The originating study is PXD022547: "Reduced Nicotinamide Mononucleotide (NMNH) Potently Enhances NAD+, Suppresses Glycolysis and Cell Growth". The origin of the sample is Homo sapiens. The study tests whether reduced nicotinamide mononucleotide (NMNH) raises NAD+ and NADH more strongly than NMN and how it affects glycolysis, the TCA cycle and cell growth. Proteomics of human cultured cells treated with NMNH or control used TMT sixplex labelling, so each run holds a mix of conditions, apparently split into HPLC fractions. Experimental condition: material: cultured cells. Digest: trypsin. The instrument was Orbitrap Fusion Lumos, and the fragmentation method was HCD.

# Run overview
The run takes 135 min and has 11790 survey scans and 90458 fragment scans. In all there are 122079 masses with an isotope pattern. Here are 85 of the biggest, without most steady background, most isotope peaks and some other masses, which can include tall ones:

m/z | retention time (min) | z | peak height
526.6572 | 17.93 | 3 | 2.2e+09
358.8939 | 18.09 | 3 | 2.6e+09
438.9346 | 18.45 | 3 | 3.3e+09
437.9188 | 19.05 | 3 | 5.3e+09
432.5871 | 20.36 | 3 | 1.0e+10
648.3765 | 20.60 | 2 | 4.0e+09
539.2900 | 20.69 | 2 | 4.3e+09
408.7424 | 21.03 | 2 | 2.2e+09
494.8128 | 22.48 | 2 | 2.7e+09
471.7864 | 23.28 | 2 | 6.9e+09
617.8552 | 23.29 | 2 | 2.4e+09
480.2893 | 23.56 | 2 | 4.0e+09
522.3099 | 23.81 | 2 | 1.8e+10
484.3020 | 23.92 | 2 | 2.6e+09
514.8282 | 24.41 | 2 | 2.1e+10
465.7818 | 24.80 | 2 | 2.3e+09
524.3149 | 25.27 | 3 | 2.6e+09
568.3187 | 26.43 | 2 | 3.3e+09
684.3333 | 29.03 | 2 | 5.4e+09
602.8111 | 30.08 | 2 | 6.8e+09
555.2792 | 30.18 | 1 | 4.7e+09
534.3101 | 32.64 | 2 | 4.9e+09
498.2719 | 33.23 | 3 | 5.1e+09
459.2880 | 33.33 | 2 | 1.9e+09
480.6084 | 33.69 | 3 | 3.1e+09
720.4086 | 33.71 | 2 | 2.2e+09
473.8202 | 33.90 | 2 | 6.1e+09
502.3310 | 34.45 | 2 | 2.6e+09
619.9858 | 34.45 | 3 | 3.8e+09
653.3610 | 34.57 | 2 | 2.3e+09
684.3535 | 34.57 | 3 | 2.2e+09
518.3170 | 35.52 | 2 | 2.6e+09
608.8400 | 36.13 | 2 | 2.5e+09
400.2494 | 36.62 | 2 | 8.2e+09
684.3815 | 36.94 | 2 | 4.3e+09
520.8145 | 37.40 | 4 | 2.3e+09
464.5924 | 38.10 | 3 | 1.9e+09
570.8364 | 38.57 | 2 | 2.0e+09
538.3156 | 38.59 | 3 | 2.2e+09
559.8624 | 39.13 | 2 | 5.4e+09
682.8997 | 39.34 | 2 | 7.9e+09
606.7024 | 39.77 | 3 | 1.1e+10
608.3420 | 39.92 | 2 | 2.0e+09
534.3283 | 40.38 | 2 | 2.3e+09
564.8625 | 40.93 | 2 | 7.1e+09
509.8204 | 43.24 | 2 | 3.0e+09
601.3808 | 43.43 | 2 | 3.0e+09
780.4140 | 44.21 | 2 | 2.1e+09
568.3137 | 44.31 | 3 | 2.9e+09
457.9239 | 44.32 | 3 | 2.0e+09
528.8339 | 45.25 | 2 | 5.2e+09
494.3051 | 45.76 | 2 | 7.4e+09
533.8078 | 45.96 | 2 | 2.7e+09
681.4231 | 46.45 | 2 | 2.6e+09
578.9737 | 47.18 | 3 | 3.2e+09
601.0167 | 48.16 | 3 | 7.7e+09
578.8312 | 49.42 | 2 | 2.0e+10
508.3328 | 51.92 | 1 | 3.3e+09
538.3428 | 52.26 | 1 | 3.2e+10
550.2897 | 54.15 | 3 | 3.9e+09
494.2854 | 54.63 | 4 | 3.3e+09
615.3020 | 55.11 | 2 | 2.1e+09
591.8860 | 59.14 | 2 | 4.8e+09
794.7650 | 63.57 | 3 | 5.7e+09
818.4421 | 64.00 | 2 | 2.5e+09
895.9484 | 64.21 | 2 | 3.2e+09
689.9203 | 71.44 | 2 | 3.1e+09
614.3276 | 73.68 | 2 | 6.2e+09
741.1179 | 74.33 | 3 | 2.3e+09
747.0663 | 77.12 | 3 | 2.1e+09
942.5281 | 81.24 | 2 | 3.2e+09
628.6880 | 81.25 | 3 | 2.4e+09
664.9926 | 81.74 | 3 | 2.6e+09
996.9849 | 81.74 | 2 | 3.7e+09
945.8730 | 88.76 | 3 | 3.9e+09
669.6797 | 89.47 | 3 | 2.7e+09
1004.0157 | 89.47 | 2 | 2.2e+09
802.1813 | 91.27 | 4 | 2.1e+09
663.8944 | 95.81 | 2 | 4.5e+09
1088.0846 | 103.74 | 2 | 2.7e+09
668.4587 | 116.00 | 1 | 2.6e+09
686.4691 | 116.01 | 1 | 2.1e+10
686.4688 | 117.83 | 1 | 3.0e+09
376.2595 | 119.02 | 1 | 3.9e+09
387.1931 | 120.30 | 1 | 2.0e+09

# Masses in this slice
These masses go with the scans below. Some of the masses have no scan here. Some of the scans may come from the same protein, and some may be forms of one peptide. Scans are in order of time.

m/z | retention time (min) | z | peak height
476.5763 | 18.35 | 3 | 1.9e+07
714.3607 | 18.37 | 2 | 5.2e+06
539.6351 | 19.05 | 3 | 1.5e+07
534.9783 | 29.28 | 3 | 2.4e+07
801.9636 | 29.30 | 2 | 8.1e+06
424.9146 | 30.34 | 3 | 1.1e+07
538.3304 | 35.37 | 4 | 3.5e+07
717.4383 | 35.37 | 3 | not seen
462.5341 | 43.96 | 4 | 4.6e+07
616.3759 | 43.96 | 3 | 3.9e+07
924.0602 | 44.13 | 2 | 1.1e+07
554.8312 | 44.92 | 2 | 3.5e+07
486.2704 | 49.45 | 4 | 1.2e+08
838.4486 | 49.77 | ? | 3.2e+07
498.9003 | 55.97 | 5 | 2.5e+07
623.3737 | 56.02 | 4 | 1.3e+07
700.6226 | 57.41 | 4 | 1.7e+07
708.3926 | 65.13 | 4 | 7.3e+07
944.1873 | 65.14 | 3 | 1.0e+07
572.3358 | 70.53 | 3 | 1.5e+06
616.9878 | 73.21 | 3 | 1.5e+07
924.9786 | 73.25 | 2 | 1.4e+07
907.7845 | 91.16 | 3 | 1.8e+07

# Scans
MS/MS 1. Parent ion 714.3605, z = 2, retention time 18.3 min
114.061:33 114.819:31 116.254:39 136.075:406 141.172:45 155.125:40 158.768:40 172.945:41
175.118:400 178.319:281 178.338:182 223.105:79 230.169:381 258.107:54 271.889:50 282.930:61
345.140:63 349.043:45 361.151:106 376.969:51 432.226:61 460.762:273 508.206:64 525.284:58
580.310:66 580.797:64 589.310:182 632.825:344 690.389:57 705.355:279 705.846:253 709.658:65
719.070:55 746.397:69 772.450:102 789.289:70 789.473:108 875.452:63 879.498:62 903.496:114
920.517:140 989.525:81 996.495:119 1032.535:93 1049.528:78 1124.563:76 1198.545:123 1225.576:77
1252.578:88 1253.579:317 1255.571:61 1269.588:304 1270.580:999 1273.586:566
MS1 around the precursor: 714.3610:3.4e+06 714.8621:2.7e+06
Identified fragments: 175.118 -> y1, 432.226 -> y3, 789.473 -> y4, 920.517 -> y5, 460.762 -> y5++, 525.284 -> y6++, 589.310 -> y7++, 632.825 -> y8++, 508.206 -> b4, 996.495 -> b6, 1124.563 -> b7, 1253.579 -> b8, 772.450 -> y4-NH3, 903.496 -> y5-NH3, 1032.535 -> y6-NH3, 580.310 -> y7-H2O++, 580.797 -> y7-NH3++, 361.151 -> b3-H2O, 223.105 -> a2, 705.355 -> p-H2O++, 705.846 -> p-NH3++, 258.107 -> internal QE, 345.140 -> internal SQE, 136.075 -> imm(Y), 230.169 -> intact tag
Rank 1: YSQEMK[+229.1629]QER
Confidence in the match: high, 99%
Source protein: Cdc42-interacting protein 4 (TRIP10, Q15642)

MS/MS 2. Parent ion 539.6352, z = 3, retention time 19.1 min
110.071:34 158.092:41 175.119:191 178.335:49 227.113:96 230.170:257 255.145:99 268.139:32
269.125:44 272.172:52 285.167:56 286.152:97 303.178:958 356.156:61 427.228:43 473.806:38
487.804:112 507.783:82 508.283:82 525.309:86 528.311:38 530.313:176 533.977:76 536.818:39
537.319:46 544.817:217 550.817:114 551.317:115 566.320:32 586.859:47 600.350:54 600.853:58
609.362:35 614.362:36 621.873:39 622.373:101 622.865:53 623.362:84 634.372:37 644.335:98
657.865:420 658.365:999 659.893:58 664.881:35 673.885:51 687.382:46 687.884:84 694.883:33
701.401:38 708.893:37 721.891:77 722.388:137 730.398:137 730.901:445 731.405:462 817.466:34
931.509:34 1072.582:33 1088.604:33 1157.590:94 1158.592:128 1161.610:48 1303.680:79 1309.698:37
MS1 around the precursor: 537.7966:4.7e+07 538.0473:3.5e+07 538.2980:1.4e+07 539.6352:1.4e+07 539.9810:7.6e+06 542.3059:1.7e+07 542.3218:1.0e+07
Identified fragments: 175.119 -> y1, 303.178 -> y2, 566.320 -> y7++, 622.865 -> y8++, 687.382 -> y9++, 550.817 -> b7++, 600.350 -> b8++, 657.865 -> b9++, 721.891 -> b10++, 158.092 -> y1-NH3, 285.167 -> y2-H2O, 286.152 -> y2-NH3, 227.113 -> b2-NH3, 356.156 -> b3-NH3, 701.401 -> internal K[+229.1629]EVD, 230.170 -> intact tag, 551.317 -> b7++ isotope, 600.853 -> b8++ isotope
Rank 1: SRELQK[+229.1629]EVDQR
Confidence in the match: high, 99%
Source protein: Cdc42-interacting protein 4 (TRIP10, Q15642)

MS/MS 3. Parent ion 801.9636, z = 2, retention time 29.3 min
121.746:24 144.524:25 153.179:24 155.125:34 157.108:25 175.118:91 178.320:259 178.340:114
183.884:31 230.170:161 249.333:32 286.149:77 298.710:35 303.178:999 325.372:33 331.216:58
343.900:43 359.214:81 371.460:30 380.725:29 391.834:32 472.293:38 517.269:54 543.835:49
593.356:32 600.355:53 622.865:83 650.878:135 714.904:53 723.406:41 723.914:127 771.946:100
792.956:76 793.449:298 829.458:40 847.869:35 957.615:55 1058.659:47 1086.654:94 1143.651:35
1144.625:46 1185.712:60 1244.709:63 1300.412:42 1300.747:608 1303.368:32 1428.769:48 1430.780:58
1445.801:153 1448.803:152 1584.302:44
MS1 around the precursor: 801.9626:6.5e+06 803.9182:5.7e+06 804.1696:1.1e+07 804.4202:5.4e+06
Against scan 2, this peptide measures about 13.97 Da lighter. Shared peaks include that scan's y1, y2 and y8++. Shifted by that mass, divided by the ion's charge: that scan's b7++ to 543.835 (b5++ here), b8++ to 593.356 (b6++ here), b9++ to 650.878 (b7++ here), b10++ to 714.904 (b8++ here).
Identified fragments: 175.118 -> y1, 303.178 -> y2, 517.269 -> y4, 1244.709 -> y8, 622.865 -> y8++, 359.214 -> b1, 472.293 -> b2, 600.355 -> b3, 957.615 -> b4, 1086.654 -> b5, 543.835 -> b5++, 1185.712 -> b6, 593.356 -> b6++, 1300.747 -> b7, 650.878 -> b7++, 714.904 -> b8++, 157.108 -> y1-H2O, 286.149 -> y2-NH3, 331.216 -> a1, 1058.659 -> a5, 792.956 -> p-H2O++, 793.449 -> p-NH3++, 230.170 -> intact tag
Rank 1: [+229.1629]-ELQK[+229.1629]EVDQR
Confidence in the match: high, 99%
Source protein: Cdc42-interacting protein 4 (TRIP10, Q15642)

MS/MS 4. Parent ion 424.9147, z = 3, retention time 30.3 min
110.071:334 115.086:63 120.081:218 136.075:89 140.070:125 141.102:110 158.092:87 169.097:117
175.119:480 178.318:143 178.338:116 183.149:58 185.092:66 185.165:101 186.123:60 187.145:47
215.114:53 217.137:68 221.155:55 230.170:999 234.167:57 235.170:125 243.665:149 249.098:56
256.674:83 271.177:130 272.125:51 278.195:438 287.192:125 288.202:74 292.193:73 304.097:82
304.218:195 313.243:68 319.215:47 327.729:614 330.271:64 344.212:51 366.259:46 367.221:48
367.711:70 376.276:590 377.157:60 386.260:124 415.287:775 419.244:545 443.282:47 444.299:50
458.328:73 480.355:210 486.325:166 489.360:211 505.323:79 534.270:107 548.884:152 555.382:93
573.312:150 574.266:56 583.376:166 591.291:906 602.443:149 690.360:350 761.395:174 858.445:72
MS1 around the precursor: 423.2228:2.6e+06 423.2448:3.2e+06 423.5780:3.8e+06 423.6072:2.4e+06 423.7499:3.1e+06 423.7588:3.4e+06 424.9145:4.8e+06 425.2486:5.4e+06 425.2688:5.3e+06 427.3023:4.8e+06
Identified fragments: 175.119 -> y1, 288.202 -> y2, 419.244 -> y3, 534.270 -> y4, 591.291 -> y5, 690.360 -> y6, 761.395 -> y7, 858.445 -> y8, 415.287 -> b2, 256.674 -> b3++, 583.376 -> b4, 292.193 -> b4++, 158.092 -> y1-NH3, 271.177 -> y2-NH3, 574.266 -> y5-NH3, 555.382 -> a4, 272.125 -> internal VGD, 304.097 -> internal GDM, 230.170 -> intact tag
Rank 1: GK[+229.1629]PAVGDMLR
Confidence in the match: high, 99%
Source protein: FMR1-interacting protein NUFIP2 (NUFIP2, Q7Z417)

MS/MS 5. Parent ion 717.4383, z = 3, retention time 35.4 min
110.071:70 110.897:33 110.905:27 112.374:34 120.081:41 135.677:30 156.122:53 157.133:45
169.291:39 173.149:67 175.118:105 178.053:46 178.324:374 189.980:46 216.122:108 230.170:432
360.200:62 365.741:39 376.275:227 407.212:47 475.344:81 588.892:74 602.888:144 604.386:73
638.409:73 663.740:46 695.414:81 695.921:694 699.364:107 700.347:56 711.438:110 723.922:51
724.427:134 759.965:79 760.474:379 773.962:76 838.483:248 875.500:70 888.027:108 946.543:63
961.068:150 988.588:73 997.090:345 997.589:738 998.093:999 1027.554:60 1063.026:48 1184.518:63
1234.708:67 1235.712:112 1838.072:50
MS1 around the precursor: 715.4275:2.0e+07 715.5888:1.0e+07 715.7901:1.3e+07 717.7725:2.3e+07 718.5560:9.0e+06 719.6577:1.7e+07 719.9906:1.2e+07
Identified fragments: 376.275 -> y1, 475.344 -> y2, 604.386 -> y3, 760.474 -> y5, 875.500 -> y6, 946.543 -> y7, 602.888 -> b4++, 638.409 -> b5++, 695.921 -> b6++, 724.427 -> b7++, 773.962 -> b8++, 838.483 -> b9++, 888.027 -> b10++, 711.438 -> p-H2O+++, 230.170 -> intact tag
Rank 1: [+229.1629]-K[+229.1629]K[+229.1629]MEADGVEVK[+229.1629]
Confidence in the match: high, 99%
Source protein: Protein Red (IK, Q13123)

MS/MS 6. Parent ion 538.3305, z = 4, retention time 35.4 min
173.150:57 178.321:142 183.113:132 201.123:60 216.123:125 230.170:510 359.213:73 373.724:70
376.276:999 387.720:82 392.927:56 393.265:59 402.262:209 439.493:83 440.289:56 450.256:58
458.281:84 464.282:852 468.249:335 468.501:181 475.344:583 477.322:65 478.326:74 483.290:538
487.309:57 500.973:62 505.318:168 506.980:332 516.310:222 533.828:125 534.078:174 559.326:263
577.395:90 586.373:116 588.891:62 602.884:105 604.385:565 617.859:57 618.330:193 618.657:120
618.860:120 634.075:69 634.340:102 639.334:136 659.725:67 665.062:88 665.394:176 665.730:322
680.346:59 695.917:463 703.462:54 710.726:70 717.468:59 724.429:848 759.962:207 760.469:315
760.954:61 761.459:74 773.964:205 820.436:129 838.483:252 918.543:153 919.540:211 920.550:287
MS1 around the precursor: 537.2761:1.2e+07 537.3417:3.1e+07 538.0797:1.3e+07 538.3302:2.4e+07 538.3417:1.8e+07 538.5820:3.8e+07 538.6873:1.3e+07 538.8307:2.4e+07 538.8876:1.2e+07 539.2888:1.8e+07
Same neutral mass as scan 5, at another charge and at about the same time. The peaks in common include that scan's b6++, b7++, b8++, b9++, y1, y2, y3 and y5.
Identified fragments: 376.276 -> y1, 475.344 -> y2, 604.385 -> y3, 703.462 -> y4, 760.469 -> y5, 602.884 -> b4++, 402.262 -> b4+++, 695.917 -> b6++, 464.282 -> b6+++, 724.429 -> b7++, 483.290 -> b7+++, 773.964 -> b8++, 516.310 -> b8+++, 838.483 -> b9++, 559.326 -> b9+++, 586.373 -> y3-H2O, 533.828 -> p-H2O++++, 534.078 -> p-NH3++++, 230.170 -> intact tag
Rank 1: [+229.1629]-K[+229.1629]K[+229.1629]MEADGVEVK[+229.1629]
Confidence in the match: high, 99%
Source protein: Protein Red (IK, Q13123)

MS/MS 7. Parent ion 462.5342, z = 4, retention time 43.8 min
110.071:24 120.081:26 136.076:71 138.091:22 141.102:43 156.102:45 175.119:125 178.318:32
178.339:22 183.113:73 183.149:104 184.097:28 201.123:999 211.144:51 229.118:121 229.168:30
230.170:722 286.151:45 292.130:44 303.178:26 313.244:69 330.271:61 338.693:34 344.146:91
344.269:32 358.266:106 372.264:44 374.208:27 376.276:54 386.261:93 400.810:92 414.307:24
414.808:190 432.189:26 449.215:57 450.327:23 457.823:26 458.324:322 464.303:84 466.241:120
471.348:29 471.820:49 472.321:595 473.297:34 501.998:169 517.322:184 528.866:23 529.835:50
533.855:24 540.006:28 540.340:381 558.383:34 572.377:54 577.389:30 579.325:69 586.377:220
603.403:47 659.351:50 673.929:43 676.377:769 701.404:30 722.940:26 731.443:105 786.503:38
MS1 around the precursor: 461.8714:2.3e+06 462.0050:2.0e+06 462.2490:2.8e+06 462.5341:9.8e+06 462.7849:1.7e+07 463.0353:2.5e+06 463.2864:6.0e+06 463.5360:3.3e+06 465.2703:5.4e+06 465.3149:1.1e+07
Identified fragments: 175.119 -> y1, 303.178 -> y2, 466.241 -> y3, 579.325 -> y4, 676.377 -> y5, 338.693 -> y5++, 517.322 -> y6++, 464.303 -> y7+++, 501.998 -> y8+++, 540.340 -> y9+++, 229.118 -> b2, 344.146 -> b3, 586.377 -> b6++, 286.151 -> y2-NH3, 449.215 -> y3-NH3, 659.351 -> y5-NH3, 201.123 -> a2, 183.149 -> internal PI-CO, 211.144 -> internal PI, 292.130 -> internal YQ, 374.208 -> internal PIY, 471.348 -> internal LK[+229.1629], 136.076 -> imm(Y), 230.170 -> intact tag
Rank 1: DLDLK[+229.1629]K[+229.1629]PIYQR
Confidence in the match: high, 99%
Source protein: S-adenosylmethionine synthase isoform type-2 (MAT2A, P31153)

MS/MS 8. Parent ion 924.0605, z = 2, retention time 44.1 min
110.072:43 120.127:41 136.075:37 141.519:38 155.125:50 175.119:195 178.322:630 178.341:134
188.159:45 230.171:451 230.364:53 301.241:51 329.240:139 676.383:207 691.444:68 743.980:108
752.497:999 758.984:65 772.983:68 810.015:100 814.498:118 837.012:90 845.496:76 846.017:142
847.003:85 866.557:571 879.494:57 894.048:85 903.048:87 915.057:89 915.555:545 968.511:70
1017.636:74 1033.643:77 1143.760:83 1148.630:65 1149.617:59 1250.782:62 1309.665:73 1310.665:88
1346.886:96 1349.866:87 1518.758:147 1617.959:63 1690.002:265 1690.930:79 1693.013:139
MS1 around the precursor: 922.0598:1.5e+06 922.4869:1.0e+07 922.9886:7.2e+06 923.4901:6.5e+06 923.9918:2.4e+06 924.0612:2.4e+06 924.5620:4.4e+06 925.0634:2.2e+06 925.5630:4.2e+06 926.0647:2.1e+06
Identified fragments: 175.119 -> y1, 676.383 -> y5, 1033.643 -> y6, 752.497 -> y8++, 810.015 -> y9++, 866.557 -> y10++, 814.498 -> b5, 691.444 -> b8++, 772.983 -> b9++, 837.012 -> b10++, 743.980 -> y8-NH3++, 1250.782 -> b7-H2O, 915.057 -> p-H2O++, 915.555 -> p-NH3++, 136.075 -> imm(Y), 230.171 -> intact tag
Rank 1: DLDLK[+229.1629]K[+229.1629]PIYQR
Confidence in the match: high, 99%
Source protein: S-adenosylmethionine synthase isoform type-2 (MAT2A, P31153)

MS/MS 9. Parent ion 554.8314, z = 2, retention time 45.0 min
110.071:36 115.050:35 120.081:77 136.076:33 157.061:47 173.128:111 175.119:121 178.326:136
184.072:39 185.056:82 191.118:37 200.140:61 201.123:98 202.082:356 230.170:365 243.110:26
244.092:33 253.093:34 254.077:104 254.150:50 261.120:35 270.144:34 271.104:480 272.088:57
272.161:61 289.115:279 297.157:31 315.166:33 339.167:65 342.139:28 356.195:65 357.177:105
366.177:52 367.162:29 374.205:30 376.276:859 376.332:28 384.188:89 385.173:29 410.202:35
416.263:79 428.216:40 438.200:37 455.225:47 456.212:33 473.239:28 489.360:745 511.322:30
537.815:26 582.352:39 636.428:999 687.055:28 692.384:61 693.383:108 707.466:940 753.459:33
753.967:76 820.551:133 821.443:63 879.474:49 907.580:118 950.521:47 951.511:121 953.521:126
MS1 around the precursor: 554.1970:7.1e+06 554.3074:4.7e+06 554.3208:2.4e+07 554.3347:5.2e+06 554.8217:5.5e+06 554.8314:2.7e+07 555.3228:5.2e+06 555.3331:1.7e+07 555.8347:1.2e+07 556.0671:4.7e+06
Identified fragments: 376.276 -> y1, 489.360 -> y2, 636.428 -> y3, 707.466 -> y4, 820.551 -> y5, 907.580 -> y6, 511.322 -> y7++, 202.082 -> b2, 289.115 -> b3, 473.239 -> b5, 184.072 -> b2-H2O, 185.056 -> b2-NH3, 271.104 -> b3-H2O, 272.088 -> b3-NH3, 384.188 -> b4-H2O, 385.173 -> b4-NH3, 455.225 -> b5-H2O, 456.212 -> b5-NH3, 261.120 -> a3, 173.128 -> internal SL-CO, 201.123 -> internal SL, 254.150 -> internal SLA-H2O, 272.161 -> internal SLA, 297.157 -> internal NSL-H2O, 315.166 -> internal NSL, 120.081 -> imm(F), 230.170 -> intact tag
Rank 1: SNSLAFIK[+229.1629]
Confidence in the match: high, 99%
Source protein: Cytoplasmic dynein 1 heavy chain 1 (DYNC1H1, Q14204)

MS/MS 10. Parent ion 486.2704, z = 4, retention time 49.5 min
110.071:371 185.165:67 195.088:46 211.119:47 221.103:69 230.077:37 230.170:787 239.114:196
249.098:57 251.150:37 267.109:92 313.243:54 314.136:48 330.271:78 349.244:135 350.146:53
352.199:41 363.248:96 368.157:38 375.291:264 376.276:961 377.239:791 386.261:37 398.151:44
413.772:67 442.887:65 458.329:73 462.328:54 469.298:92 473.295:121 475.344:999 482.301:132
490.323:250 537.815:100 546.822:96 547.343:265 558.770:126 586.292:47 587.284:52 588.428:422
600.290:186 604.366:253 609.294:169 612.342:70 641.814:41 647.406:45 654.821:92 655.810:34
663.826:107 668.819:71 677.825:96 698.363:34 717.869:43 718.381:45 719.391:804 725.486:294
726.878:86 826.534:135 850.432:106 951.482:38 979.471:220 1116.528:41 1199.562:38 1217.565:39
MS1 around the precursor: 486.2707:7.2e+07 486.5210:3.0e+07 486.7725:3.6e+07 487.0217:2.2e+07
Identified fragments: 376.276 -> y1, 475.344 -> y2, 588.428 -> y3, 725.486 -> y4, 363.248 -> y4++, 826.534 -> y5, 413.772 -> y5++, 482.301 -> y6++, 546.822 -> y7++, 612.342 -> y8++, 698.363 -> y10++, 726.878 -> y11++, 377.239 -> b1, 490.323 -> b2, 547.343 -> b3, 604.366 -> b4, 719.391 -> b5, 850.432 -> b6, 979.471 -> b7, 1116.528 -> b8, 558.770 -> b8++, 609.294 -> b9++, 677.825 -> b10++, 473.295 -> y6-H2O++, 537.815 -> y7-H2O++, 717.869 -> y11-H2O++, 1199.562 -> b9-H2O, 600.290 -> b9-H2O++, 668.819 -> b10-H2O++, 349.244 -> a1, 462.328 -> a2, 951.482 -> a7, 211.119 -> internal HT-CO, 221.103 -> internal HT-H2O, 230.077 -> internal GGD, 239.114 -> internal HT, 249.098 -> internal EH-H2O, 251.150 -> internal HL, 267.109 -> internal EH, 350.146 -> internal EHT-H2O, 352.199 -> internal THL, 368.157 -> internal EHT, 398.151 -> internal MEH, 110.071 -> imm(H), 230.170 -> intact tag
Rank 1: [+229.1629]-FLGGDMEHTHLVK[+229.1629]
Confidence in the match: high, 99%
Source protein: Protein Red (IK, Q13123)

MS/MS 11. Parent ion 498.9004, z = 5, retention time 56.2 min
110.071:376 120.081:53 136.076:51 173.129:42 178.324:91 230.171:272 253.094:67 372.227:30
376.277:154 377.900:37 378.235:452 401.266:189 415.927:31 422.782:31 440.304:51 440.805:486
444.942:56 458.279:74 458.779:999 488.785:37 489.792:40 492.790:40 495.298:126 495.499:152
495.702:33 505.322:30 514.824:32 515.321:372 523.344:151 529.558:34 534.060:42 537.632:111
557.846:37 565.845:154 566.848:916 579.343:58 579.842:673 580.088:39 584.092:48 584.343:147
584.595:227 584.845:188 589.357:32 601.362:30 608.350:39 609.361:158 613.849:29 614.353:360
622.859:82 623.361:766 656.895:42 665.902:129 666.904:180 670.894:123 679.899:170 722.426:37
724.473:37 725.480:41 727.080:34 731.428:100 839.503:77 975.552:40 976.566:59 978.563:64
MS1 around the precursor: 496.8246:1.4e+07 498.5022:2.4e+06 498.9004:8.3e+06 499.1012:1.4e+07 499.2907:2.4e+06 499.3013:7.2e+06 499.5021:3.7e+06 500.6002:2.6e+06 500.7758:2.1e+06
Identified fragments: 376.277 -> y1, 523.344 -> y2, 440.805 -> y3++, 566.848 -> y5++, 378.235 -> y5+++, 415.927 -> y6+++, 666.904 -> y7++, 444.942 -> y7+++, 731.428 -> y8++, 401.266 -> b3++, 458.779 -> b4++, 515.321 -> b5++, 579.842 -> b6++, 623.361 -> b7++, 679.899 -> b8++, 537.632 -> b10+++, 557.846 -> y5-H2O++, 722.426 -> y8-H2O++, 614.353 -> b7-H2O++, 670.894 -> b8-H2O++, 495.298 -> p-H2O^5, 495.499 -> p-NH3^5, 253.094 -> internal HD, 110.071 -> imm(H), 120.081 -> imm(F), 230.171 -> intact tag, 495.702 -> p-NH3^5 isotope
Rank 1: [+229.1629]-VK[+229.1629]DDIESLHDK[+229.1629]FK[+229.1629]
Confidence in the match: high, 99%
Source protein: Cytoplasmic dynein 1 heavy chain 1 (DYNC1H1, Q14204)

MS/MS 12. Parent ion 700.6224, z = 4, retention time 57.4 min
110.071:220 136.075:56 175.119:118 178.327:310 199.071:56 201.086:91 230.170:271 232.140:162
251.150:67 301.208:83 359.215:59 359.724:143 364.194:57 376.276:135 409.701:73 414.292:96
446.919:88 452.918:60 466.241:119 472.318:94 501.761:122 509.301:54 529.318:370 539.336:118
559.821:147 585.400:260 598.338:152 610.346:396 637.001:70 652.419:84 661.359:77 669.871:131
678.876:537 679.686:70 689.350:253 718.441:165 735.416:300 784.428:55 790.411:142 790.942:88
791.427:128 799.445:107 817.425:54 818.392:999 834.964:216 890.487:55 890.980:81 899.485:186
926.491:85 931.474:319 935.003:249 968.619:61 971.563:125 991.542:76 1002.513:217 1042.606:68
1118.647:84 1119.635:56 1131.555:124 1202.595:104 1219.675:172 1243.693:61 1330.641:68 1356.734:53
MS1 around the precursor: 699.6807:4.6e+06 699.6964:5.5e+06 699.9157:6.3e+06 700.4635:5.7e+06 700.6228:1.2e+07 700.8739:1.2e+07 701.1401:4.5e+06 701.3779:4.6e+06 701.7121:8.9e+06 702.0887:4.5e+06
Identified fragments: 175.119 -> y1, 232.140 -> y2, 718.441 -> y4, 359.724 -> y4++, 509.301 -> y7++, 559.821 -> y8++, 1219.675 -> y9, 610.346 -> y9++, 1356.734 -> y10, 678.876 -> y10++, 452.918 -> y10+++, 735.416 -> y11++, 799.445 -> y12++, 834.964 -> y13++, 899.485 -> y14++, 935.003 -> y15++, 991.542 -> y16++, 301.208 -> b1, 414.292 -> b2, 529.318 -> b3, 689.350 -> b4, 818.392 -> b5, 931.474 -> b6, 1002.513 -> b7, 1131.555 -> b8, 1202.595 -> b9, 1330.641 -> b10, 669.871 -> y10-H2O++, 890.487 -> y14-H2O++, 890.980 -> y14-NH3++, 926.491 -> y15-NH3++, 201.086 -> internal AE, 251.150 -> internal LH, 110.071 -> imm(H), 230.170 -> intact tag
Rank 1: [+229.1629]-ALDC[+57.0215]ELAEAQLHTTAIDK[+229.1629]EGR
Confidence in the match: high, 99%
Source protein: E3 ubiquitin-protein ligase UBR1 (UBR1, Q8IWV7)

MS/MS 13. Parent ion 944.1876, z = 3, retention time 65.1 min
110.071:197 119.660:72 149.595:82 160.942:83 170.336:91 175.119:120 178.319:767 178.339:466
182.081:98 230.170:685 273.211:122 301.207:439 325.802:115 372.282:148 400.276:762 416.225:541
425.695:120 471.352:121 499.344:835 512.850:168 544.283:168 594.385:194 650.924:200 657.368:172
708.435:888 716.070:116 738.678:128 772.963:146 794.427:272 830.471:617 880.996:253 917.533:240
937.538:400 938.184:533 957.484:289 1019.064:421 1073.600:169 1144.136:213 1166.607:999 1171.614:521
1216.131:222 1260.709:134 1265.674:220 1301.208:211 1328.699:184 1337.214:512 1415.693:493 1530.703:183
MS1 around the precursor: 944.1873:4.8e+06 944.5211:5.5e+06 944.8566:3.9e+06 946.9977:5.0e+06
Identified fragments: 175.119 -> y1, 416.225 -> y4, 544.283 -> y5, 657.368 -> y6, 794.427 -> y7, 957.484 -> y8, 1171.614 -> y10, 1415.693 -> y12, 1530.703 -> y13, 1166.607 -> y18++, 1216.131 -> y19++, 1265.674 -> y20++, 301.207 -> b1, 400.276 -> b2, 499.344 -> b3, 512.850 -> b6++, 594.385 -> b7++, 650.924 -> b8++, 708.435 -> b9++, 772.963 -> b10++, 830.471 -> b11++, 880.996 -> b12++, 937.538 -> b13++, 1019.064 -> b14++, 1144.136 -> b16++, 273.211 -> a1, 372.282 -> a2, 471.352 -> a3, 938.184 -> p-H2O+++, 917.533 -> internal PAK[+229.1629]YLD, 110.071 -> imm(H), 230.170 -> intact tag
Rank 1: [+229.1629]-AVVPAK[+229.1629]YLDEDTIYHLQPSGR
Confidence in the match: high, 99%
Source protein: S-adenosylmethionine synthase isoform type-2 (MAT2A, P31153)

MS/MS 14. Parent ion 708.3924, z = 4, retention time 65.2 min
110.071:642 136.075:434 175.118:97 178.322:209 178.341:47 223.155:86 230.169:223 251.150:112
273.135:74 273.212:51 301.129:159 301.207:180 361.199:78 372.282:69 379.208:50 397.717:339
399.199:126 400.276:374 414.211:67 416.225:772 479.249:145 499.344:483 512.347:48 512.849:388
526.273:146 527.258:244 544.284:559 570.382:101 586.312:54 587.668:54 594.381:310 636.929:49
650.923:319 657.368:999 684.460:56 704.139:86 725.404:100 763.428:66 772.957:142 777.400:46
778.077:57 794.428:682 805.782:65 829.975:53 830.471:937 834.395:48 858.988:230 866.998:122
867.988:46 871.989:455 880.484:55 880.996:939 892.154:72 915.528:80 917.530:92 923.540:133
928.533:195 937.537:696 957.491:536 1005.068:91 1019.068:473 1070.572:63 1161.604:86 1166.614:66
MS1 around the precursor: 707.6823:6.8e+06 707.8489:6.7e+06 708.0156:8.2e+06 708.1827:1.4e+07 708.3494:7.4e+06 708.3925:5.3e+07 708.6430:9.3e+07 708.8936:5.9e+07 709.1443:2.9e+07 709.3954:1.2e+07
Same neutral mass as scan 13, in a different charge state and at about the same time. The peaks in common include scan 13's b14++, y1, y4, y5, y6, y7, y8 and y18++.
Identified fragments: 175.118 -> y1, 416.225 -> y4, 544.284 -> y5, 657.368 -> y6, 794.428 -> y7, 397.717 -> y7++, 957.491 -> y8, 479.249 -> y8++, 1070.572 -> y9, 586.312 -> y10++, 1166.614 -> y18++, 778.077 -> y18+++, 301.207 -> b1, 400.276 -> b2, 499.344 -> b3, 512.849 -> b6++, 594.381 -> b7++, 650.923 -> b8++, 772.957 -> b10++, 830.471 -> b11++, 880.996 -> b12++, 937.537 -> b13++, 1019.068 -> b14++, 725.404 -> b15+++, 805.782 -> b17+++, 399.199 -> y4-NH3, 526.273 -> y5-H2O, 527.258 -> y5-NH3, 777.400 -> y7-NH3, 871.989 -> b12-H2O++, 928.533 -> b13-H2O++, 273.212 -> a1, 372.282 -> a2, 704.139 -> p-NH3++++, 223.155 -> internal HL-CO, 251.150 -> internal HL, 273.135 -> internal YH-CO, 301.129 -> internal YH, 379.208 -> internal HLQ, 414.211 -> internal IYH, 917.530 -> internal PAK[+229.1629]YLD, 110.071 -> imm(H), 136.075 -> imm(Y), 230.169 -> intact tag
Rank 1: [+229.1629]-AVVPAK[+229.1629]YLDEDTIYHLQPSGR
Confidence in the match: high, 99%
Source protein: S-adenosylmethionine synthase isoform type-2 (MAT2A, P31153)

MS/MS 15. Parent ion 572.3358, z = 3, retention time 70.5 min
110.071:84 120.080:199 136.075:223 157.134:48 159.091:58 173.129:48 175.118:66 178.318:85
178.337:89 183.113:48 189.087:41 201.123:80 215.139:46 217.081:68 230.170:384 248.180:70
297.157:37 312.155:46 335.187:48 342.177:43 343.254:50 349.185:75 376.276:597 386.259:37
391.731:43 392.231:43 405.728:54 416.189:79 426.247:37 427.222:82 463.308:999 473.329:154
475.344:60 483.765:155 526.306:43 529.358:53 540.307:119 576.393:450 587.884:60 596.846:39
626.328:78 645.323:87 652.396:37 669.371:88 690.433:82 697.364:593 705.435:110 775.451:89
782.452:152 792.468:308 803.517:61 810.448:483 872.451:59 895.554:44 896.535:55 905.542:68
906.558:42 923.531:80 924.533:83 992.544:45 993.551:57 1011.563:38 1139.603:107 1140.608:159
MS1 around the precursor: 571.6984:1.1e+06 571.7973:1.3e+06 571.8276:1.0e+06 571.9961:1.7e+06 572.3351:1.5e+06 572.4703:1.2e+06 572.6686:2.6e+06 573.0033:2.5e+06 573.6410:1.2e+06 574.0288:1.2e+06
Identified fragments: 376.276 -> y1, 463.308 -> y2, 576.393 -> y3, 705.435 -> y4, 792.468 -> y5, 416.189 -> b4, 626.328 -> b6, 697.364 -> b7, 349.185 -> b7++, 810.448 -> b8, 405.728 -> b8++, 923.531 -> b9, 1139.603 -> b11, 992.544 -> b10-H2O, 669.371 -> a7, 782.452 -> a8, 173.129 -> internal LS-CO, 183.113 -> internal LS-H2O, 189.087 -> internal SE-CO, 201.123 -> internal LS, 217.081 -> internal SE, 230.170 -> intact tag, 924.533 -> b9 isotope
Rank 1: SGRDPLAILSEISK[+229.1629]
Confidence in the match: high, 99%
Source protein: Cdc42-interacting protein 4 (TRIP10, Q15642)

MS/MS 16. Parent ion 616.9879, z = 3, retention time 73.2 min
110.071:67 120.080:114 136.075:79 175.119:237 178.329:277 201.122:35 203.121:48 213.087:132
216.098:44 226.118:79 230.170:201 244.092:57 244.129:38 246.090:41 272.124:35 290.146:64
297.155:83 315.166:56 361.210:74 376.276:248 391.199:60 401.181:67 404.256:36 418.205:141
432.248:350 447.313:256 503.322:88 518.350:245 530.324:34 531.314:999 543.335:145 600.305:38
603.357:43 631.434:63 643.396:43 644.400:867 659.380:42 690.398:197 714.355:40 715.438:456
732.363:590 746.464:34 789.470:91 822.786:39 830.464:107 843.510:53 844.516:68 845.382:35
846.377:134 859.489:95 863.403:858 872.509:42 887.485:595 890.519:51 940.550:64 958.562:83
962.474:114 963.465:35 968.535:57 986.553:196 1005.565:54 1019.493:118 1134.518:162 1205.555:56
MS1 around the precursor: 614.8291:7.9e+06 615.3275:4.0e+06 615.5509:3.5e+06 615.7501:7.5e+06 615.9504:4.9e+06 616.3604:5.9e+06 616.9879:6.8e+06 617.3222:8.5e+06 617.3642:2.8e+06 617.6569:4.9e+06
Identified fragments: 175.119 -> y1, 290.146 -> y2, 418.205 -> y3, 732.363 -> y6, 863.403 -> y7, 962.474 -> y8, 1019.493 -> y9, 1134.518 -> y10, 1205.555 -> y11, 361.210 -> b1, 432.248 -> b2, 531.314 -> b3, 644.400 -> b4, 715.438 -> b5, 830.464 -> b6, 887.485 -> b7, 986.553 -> b8, 401.181 -> y3-NH3, 600.305 -> y5-H2O, 714.355 -> y6-H2O, 846.377 -> y7-NH3, 968.535 -> b8-H2O, 404.256 -> a2, 503.322 -> a3, 859.489 -> a7, 958.562 -> a8, 201.122 -> internal SL, 216.098 -> internal QD-CO, 244.092 -> internal QD, 246.090 -> internal MN, 272.124 -> internal N[+0.9840]GV, 297.155 -> internal NSL-H2O, 315.166 -> internal NSL, 230.170 -> intact tag
Rank 1: [+229.1629]-MAVLAN[+0.9840]GVMNSLQDR
Confidence in the match: high, 99%
Source protein: ADP-ribosylation factor GTPase-activating protein 2 (ARFGAP2, Q8N6H7)

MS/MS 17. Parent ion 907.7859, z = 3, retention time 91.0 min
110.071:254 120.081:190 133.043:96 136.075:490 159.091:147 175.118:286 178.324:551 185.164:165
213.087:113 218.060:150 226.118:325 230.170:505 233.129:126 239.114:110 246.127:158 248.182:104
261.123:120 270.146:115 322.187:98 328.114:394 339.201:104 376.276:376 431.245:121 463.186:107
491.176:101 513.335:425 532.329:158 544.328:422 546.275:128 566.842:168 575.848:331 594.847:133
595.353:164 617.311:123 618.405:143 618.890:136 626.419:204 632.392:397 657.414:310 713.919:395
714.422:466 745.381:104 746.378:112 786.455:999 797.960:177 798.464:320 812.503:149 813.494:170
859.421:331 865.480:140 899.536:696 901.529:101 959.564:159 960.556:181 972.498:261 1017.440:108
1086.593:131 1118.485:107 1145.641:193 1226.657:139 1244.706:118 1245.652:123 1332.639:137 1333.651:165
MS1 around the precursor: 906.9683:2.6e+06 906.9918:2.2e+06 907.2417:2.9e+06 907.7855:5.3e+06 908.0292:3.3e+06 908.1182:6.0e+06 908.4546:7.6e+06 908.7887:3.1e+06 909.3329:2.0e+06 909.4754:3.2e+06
Identified fragments: 175.118 -> y1, 322.187 -> y2, 546.275 -> y4, 617.311 -> y5, 745.381 -> y6, 859.421 -> y7, 972.498 -> y8, 1332.639 -> y11, 431.245 -> b2, 544.328 -> b3, 657.414 -> b4, 786.455 -> b5, 899.536 -> b6, 1226.657 -> b9, 328.114 -> internal PDD, 491.176 -> internal PDDY, 110.071 -> imm(H), 120.081 -> imm(F), 133.043 -> imm(C(cam)), 136.075 -> imm(Y), 230.170 -> intact tag, 1333.651 -> y11 isotope
Rank 1: [+229.1629]-NSLIELPDDYSC[+57.0215]LLNQASHFR
Confidence in the match: high, 99%
Source protein: E3 ubiquitin-protein ligase UBR1 (UBR1, Q8IWV7)

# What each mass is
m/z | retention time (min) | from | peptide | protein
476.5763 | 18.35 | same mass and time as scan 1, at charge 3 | YSQEMK[+229.1629]QER | TRIP10
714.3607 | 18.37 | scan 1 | YSQEMK[+229.1629]QER | TRIP10
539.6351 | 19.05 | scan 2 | SRELQK[+229.1629]EVDQR | TRIP10
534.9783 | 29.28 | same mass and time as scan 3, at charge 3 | [+229.1629]-ELQK[+229.1629]EVDQR | TRIP10
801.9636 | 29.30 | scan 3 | [+229.1629]-ELQK[+229.1629]EVDQR | TRIP10
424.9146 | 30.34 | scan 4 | GK[+229.1629]PAVGDMLR | NUFIP2
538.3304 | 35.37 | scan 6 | [+229.1629]-K[+229.1629]K[+229.1629]MEADGVEVK[+229.1629] | IK
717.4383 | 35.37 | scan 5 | [+229.1629]-K[+229.1629]K[+229.1629]MEADGVEVK[+229.1629] | IK
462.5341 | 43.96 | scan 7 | DLDLK[+229.1629]K[+229.1629]PIYQR | MAT2A
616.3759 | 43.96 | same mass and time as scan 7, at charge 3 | DLDLK[+229.1629]K[+229.1629]PIYQR | MAT2A
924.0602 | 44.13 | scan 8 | DLDLK[+229.1629]K[+229.1629]PIYQR | MAT2A
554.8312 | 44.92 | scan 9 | SNSLAFIK[+229.1629] | DYNC1H1
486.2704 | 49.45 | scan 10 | [+229.1629]-FLGGDMEHTHLVK[+229.1629] | IK
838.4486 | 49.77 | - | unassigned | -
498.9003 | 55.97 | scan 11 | [+229.1629]-VK[+229.1629]DDIESLHDK[+229.1629]FK[+229.1629] | DYNC1H1
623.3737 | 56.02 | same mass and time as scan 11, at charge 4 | [+229.1629]-VK[+229.1629]DDIESLHDK[+229.1629]FK[+229.1629] | DYNC1H1
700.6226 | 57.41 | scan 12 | [+229.1629]-ALDC[+57.0215]ELAEAQLHTTAIDK[+229.1629]EGR | UBR1
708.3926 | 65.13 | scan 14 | [+229.1629]-AVVPAK[+229.1629]YLDEDTIYHLQPSGR | MAT2A
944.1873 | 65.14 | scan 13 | [+229.1629]-AVVPAK[+229.1629]YLDEDTIYHLQPSGR | MAT2A
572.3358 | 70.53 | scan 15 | SGRDPLAILSEISK[+229.1629] | TRIP10
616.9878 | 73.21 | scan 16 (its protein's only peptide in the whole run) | [+229.1629]-MAVLAN[+0.9840]GVMNSLQDR | ARFGAP2 (rests on one peptide)
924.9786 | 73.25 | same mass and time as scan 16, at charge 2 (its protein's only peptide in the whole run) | [+229.1629]-MAVLAN[+0.9840]GVMNSLQDR | ARFGAP2 (rests on one peptide)
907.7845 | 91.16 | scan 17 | [+229.1629]-NSLIELPDDYSC[+57.0215]LLNQASHFR | UBR1

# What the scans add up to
- Scans 1, 2, 3 and 15: 4 peptides of Cdc42-interacting protein 4 (TRIP10, Q15642). These scans cover residues 105-113, 354-367 and 411-421 of its 601 residues.
- Scans 5, 6 and 10: 2 peptides of Protein Red (IK, Q13123). These scans cover residues 152-164 and 543-553 of its 557 residues.
- Scans 7, 8, 13 and 14: 2 peptides of S-adenosylmethionine synthase isoform type-2 (MAT2A, P31153). These scans cover residues 229-249 and 363-373 of its 395 residues.
- Scans 9 and 11: 2 peptides of Cytoplasmic dynein 1 heavy chain 1 (DYNC1H1, Q14204). These scans cover residues 113-120 and 612-624 of its 4646 residues.
- Scans 12 and 17: 2 peptides of E3 ubiquitin-protein ligase UBR1 (UBR1, Q8IWV7). These scans cover residues 248-268 and 1592-1612 of its 1749 residues.